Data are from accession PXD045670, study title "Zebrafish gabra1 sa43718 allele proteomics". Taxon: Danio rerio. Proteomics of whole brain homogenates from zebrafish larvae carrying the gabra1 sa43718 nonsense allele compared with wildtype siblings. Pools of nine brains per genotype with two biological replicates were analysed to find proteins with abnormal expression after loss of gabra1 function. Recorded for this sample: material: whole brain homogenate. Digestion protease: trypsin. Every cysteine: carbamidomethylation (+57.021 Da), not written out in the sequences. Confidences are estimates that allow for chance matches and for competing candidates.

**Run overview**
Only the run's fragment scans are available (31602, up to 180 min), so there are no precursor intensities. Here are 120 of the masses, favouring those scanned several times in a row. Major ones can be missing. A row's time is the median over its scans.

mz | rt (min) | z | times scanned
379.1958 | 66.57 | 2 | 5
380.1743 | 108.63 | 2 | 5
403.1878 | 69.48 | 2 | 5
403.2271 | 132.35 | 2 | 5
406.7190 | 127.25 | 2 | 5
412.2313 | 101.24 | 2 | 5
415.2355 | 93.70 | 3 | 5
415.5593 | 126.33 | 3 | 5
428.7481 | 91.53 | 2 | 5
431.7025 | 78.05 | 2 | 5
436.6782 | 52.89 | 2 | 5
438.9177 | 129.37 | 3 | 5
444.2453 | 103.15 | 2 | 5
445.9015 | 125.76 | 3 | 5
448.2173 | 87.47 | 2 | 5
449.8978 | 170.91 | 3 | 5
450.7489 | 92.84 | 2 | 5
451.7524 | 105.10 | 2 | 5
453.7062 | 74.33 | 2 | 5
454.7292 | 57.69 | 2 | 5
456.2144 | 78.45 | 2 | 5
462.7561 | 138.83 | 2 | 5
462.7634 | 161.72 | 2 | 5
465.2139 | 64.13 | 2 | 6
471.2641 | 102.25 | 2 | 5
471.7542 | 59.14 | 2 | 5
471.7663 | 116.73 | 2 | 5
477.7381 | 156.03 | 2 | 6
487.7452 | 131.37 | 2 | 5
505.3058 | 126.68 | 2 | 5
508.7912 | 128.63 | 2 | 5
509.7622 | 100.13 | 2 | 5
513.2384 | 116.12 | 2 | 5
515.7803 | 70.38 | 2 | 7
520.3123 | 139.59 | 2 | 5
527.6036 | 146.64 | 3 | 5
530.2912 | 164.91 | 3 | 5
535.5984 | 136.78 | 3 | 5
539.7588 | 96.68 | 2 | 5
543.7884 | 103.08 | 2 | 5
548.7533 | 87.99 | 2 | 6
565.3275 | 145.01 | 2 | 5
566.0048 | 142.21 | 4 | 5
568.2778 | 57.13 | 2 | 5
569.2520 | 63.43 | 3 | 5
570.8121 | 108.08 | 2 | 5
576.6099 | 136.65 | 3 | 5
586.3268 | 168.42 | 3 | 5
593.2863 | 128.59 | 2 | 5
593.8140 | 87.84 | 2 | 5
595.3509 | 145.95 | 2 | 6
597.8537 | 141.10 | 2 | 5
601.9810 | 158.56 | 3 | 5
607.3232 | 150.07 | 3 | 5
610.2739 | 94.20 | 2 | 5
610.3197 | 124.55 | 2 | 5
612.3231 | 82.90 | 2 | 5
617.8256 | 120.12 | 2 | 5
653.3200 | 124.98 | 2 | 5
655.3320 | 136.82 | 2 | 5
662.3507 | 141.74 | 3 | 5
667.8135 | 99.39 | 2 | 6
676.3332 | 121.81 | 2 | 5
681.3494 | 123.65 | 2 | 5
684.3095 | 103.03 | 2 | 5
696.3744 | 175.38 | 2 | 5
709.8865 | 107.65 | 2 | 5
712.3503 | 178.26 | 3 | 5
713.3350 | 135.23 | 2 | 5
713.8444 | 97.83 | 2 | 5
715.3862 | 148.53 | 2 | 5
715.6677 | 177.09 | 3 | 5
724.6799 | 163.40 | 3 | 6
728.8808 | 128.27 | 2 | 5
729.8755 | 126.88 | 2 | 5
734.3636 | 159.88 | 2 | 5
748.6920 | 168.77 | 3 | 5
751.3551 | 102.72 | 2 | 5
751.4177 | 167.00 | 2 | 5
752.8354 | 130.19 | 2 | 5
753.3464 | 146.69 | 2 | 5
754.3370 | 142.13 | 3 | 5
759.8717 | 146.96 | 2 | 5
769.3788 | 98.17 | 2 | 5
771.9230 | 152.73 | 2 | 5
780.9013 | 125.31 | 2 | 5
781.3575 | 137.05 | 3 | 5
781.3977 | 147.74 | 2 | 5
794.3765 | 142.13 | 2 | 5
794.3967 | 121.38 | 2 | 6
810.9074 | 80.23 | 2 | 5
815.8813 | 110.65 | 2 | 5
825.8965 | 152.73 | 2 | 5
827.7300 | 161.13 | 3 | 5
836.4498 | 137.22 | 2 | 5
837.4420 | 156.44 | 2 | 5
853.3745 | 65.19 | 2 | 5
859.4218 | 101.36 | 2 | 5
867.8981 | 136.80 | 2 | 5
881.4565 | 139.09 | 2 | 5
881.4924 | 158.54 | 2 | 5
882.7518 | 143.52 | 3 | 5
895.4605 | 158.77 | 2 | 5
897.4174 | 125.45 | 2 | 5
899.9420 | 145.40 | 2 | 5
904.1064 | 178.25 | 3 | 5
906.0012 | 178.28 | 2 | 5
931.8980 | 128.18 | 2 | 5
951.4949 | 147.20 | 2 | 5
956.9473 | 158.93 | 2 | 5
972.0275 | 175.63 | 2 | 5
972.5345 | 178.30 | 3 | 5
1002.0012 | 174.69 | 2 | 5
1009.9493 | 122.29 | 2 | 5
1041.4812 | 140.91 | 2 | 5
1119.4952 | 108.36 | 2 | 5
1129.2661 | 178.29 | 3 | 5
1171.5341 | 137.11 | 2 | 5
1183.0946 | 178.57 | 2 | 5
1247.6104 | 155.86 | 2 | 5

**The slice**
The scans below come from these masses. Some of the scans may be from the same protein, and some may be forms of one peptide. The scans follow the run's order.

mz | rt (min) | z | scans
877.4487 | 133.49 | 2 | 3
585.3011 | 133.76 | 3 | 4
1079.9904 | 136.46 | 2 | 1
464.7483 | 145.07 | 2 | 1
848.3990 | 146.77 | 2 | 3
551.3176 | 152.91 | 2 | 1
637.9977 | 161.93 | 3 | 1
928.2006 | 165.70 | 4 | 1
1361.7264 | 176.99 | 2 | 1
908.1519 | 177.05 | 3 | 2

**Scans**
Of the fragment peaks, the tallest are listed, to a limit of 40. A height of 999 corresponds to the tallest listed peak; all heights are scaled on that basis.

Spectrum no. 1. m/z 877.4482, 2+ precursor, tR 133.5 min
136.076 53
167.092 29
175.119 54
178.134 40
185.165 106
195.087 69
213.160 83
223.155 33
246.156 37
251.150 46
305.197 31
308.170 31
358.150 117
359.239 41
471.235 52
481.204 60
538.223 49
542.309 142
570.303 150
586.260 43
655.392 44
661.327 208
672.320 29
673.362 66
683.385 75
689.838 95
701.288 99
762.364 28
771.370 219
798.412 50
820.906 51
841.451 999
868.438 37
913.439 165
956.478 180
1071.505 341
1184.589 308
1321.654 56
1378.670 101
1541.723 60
Peak assignments:
imm Y	136.08
int GH-CO	167.09
y1	175.12
a2	185.17
int GH	195.09
b2	213.16
int HL-CO	223.16
y2	246.16
int HL	251.15
int GHL	308.17
int YGH	358.15
y3	359.24
int YGHL	471.24
int HLDD	481.20
a5	542.31
b5	570.30
a6	655.39
y12²⁺	661.33
y6	673.36
b6	683.39
y13²⁺	689.84
y14-H2O²⁺	762.36
y14²⁺	771.37
b7	798.41
y15²⁺	820.91
y8	841.45
prec-H2O²⁺	868.44
b8	913.44
y9	956.48
y10	1071.51
y11	1184.59
y12	1321.65
y13	1378.67
y14	1541.72
Best candidate: IVYGHLDDPAGQEIAR [0.99]

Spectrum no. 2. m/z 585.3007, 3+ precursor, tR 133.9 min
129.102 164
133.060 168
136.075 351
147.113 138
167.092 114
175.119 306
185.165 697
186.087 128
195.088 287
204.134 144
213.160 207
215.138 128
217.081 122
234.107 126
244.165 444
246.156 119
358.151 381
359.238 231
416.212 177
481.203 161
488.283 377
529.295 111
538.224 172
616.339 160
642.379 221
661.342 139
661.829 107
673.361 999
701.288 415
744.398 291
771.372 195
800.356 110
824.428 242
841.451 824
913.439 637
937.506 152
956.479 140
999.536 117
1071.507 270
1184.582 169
Same neutral mass as scan 1, at another charge and at about the same time. Recurring here: scan 1's y2, y3, y6, y8, y9, y10, y11 and y14²⁺.
Peak assignments:
imm Y	136.08
int GH-CO	167.09
y1	175.12
a2	185.17
int GQ	186.09
int GH	195.09
b2	213.16
y2	246.16
int YGH	358.15
y3	359.24
int HLDD	481.20
y4	488.28
y5	616.34
y6	673.36
y7	744.40
y14²⁺	771.37
y8-NH3	824.43
y8	841.45
b8	913.44
y9	956.48
y10	1071.51
y11	1184.58
Best candidate: IVYGHLDDPAGQEIAR [0.99]

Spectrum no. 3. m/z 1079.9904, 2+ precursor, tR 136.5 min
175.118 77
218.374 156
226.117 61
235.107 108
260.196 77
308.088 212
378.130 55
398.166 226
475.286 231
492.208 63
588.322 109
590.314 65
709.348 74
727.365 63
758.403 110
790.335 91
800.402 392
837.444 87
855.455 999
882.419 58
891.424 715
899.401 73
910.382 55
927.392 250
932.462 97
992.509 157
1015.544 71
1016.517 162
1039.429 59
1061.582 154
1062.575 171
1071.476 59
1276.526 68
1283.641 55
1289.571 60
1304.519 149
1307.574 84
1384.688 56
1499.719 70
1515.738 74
Peak assignments:
a2	235.11
y2	260.20
b3	378.13
int DPGQ	398.17
y5	475.29
y6	590.31
y8	758.40
y9-H2O	837.44
y9	855.46
y17-H2O²⁺	882.42
y17²⁺	891.42
y10	992.51
prec-NH3²⁺	1071.48
a11	1276.53
y12	1283.64
b11	1304.52
y13	1384.69
y14	1499.72
Best candidate: DFDPGQDTYQHPPADGSALK [0.99]

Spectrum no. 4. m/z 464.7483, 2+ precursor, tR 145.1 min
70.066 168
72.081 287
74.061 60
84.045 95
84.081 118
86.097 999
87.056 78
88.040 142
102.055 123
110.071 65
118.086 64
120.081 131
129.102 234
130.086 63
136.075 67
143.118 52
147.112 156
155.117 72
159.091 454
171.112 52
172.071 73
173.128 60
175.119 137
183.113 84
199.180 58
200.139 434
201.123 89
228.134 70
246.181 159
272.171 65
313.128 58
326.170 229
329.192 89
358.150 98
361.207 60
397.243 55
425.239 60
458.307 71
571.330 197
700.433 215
Peak assignments:
imm P	70.07
imm V	72.08
imm K-NH3	84.08
imm L/I	86.10
a1	87.06
imm D	88.04
y1-H2O	129.10
y1-NH3	130.09
y1	147.11
imm W	159.09
b2	172.07
y2	246.18
int PLD	326.17
b3	358.15
y3	361.21
int PLDV	425.24
Best candidate: NGWPLDVK [0.55]

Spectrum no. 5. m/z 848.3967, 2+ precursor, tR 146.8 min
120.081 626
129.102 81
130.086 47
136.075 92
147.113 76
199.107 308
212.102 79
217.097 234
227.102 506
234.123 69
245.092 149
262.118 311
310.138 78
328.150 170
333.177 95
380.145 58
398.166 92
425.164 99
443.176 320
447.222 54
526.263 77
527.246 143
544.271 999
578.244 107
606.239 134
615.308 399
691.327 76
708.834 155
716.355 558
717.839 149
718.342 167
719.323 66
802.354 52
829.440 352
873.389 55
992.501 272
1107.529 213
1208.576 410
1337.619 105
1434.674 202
Peak assignments:
imm F	120.08
y1-H2O	129.10
y1-NH3	130.09
imm Y	136.08
y1	147.11
int PE-CO	199.11
int NP	212.10
int PE	227.10
a2	234.12
b2-NH3	245.09
b2	262.12
int PET-H2O	310.14
int PET	328.15
y3	333.18
int TDY	380.15
int PNGE	398.17
int PETD	443.18
y4	447.22
y5-H2O	526.26
y5-NH3	527.25
y5	544.27
int PETDY	606.24
y6	615.31
y13-H2O²⁺	708.83
y7	716.36
y13²⁺	717.84
y13²⁺ iso1	718.34
int PETDYL	719.32
y8	829.44
y9	992.50
y10	1107.53
y11	1208.58
y12	1337.62
y13	1434.67
Best candidate: FNPETDYLTAPNGEK [0.99]

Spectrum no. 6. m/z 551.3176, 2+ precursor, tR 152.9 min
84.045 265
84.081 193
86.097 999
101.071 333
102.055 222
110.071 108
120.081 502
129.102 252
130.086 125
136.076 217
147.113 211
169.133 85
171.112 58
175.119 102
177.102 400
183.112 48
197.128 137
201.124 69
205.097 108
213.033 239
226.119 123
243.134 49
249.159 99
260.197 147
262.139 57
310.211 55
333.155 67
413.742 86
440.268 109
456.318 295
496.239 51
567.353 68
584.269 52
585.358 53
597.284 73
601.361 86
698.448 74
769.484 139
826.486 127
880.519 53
Peak assignments:
imm E-H2O	84.05
imm K-NH3	84.08
imm L/I	86.10
imm Q	101.07
imm E	102.06
imm F	120.08
y1-H2O	129.10
y1-NH3	130.09
y1	147.11
int PV-CO	169.13
a2	177.10
int PV	197.13
b2	205.10
int LE	243.13
y2	260.20
int PVL	310.21
b3	333.16
y8-H2O²⁺	440.27
y4	456.32
y5-H2O	567.35
y5	585.36
y6	698.45
y7	769.48
y8-NH3	880.52
Best candidate: GFQALEPVLK [0.99]

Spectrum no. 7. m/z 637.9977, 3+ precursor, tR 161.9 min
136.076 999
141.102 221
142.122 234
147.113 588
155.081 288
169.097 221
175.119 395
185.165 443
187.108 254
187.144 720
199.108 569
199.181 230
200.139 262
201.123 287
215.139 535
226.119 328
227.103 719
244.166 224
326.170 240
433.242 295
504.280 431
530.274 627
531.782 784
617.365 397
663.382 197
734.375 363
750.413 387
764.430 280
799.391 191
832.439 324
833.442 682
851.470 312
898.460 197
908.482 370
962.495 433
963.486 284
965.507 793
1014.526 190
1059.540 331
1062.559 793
Peak assignments:
imm Y	136.08
y1	147.11
b2	200.14
y2-NH3	201.12
y5	433.24
y6	504.28
y7	617.37
y8	764.43
b7	799.39
y9-H2O	833.44
y9	851.47
b8	898.46
y10	1014.53
Best candidate: AKEVNQEVYSFLASAGAK [0.99]

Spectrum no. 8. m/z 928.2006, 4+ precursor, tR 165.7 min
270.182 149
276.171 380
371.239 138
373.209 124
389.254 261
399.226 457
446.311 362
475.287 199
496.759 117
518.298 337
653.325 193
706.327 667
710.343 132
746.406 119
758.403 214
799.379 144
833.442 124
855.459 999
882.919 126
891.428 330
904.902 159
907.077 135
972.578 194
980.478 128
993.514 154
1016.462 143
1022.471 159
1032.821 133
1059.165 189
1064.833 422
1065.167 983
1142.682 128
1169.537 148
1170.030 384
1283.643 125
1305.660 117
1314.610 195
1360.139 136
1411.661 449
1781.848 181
Against scan 3, this peptide measures about 1550.81 Da heavier. The peaks in common include scan 3's y5, y8, y9, y12 and y17²⁺.
Peak assignments:
b2	276.17
b3	389.25
y5	475.29
y10²⁺	496.76
b4	518.30
y8	758.40
y9	855.46
y17-NH3²⁺	882.92
y17²⁺	891.43
y19²⁺	1022.47
y30³⁺	1064.83
y30³⁺ iso1	1065.17
y12	1283.64
y26-H2O²⁺	1411.66
y17	1781.85
Best candidate: FKLEPPTGDELPARDFDPGQDTYQHPPADGSALK [0.90]

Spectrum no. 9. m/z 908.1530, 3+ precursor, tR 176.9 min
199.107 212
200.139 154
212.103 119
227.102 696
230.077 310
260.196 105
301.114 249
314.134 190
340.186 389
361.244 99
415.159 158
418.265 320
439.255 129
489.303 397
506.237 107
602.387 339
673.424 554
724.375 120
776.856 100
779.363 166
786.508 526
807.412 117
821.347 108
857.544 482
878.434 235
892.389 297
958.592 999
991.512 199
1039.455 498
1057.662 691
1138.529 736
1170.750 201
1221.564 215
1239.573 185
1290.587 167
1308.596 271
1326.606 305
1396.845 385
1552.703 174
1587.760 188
Peak assignments:
int PE-CO	199.11
int NP	212.10
int PE	227.10
b2	230.08
y2	260.20
b3	301.11
int SPE	314.13
int PEI	340.19
y3	361.24
b4	415.16
y4	418.27
int PEIV	439.26
y5	489.30
y6	602.39
y7	673.42
b15²⁺	776.86
y8	786.51
b8	821.35
y9	857.54
b9	892.39
y10	958.59
b10	1039.46
y11	1057.66
b11	1138.53
y12	1170.75
b12-H2O	1221.56
b12	1239.57
b13-H2O	1308.60
b13	1326.61
y14	1396.85
b15	1552.70
Best candidate: NDANPATHAFVTSPEIVTALAIAGTLK [0.99]

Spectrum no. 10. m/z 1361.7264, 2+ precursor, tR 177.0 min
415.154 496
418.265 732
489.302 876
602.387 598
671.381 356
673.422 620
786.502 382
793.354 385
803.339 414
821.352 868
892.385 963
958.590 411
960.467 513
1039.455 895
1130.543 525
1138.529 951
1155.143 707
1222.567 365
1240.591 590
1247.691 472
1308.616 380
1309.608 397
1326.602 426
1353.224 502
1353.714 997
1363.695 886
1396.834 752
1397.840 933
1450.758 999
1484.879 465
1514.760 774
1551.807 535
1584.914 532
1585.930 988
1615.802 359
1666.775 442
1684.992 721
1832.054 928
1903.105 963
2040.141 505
Same neutral mass as scan 9, at another charge and at about the same time. Recurring here: scan 9's b13, y4, y5, y6, y7, y8, y10 and y14.
Peak assignments:
b4	415.15
y4	418.27
y5	489.30
y6	602.39
y7	673.42
y8	786.50
a8	793.35
b8-H2O	803.34
b8	821.35
b9	892.39
y10	958.59
b10	1039.46
b11	1138.53
b13	1326.60
y14	1396.83
y14 iso1	1397.84
y16	1584.91
y16 iso1	1585.93
Best candidate: NDANPATHAFVTSPEIVTALAIAGTLK [0.90]

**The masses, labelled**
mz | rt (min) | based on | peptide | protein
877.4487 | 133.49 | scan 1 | IVYGHLDDPAGQEIAR | aco2
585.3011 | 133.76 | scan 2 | IVYGHLDDPAGQEIAR | aco2
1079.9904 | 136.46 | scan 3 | DFDPGQDTYQHPPADGSALK | aco2
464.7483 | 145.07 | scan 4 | NGWPLDVK (uncertain) | aco2, if the peptide is right
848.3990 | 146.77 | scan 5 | FNPETDYLTAPNGEK | aco2
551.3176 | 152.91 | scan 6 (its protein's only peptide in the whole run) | GFQALEPVLK | gstz1 (rests on one peptide)
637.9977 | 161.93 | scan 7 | AKEVNQEVYSFLASAGAK | aco2
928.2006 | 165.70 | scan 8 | FKLEPPTGDELPARDFDPGQDTYQHPPADGSALK | aco2
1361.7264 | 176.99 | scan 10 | NDANPATHAFVTSPEIVTALAIAGTLK | aco2
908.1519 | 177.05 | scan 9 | NDANPATHAFVTSPEIVTALAIAGTLK | aco2

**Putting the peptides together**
- Scans 1, 2, 3, 5, 7, 8, 9 and 10: 6 peptides of Aconitate hydratase, mitochondrial (aco2, Q6PEI6). These scans cover residues 71-86, 145-162 and 482-557 of its 782 residues. Scan 4 may belong here too.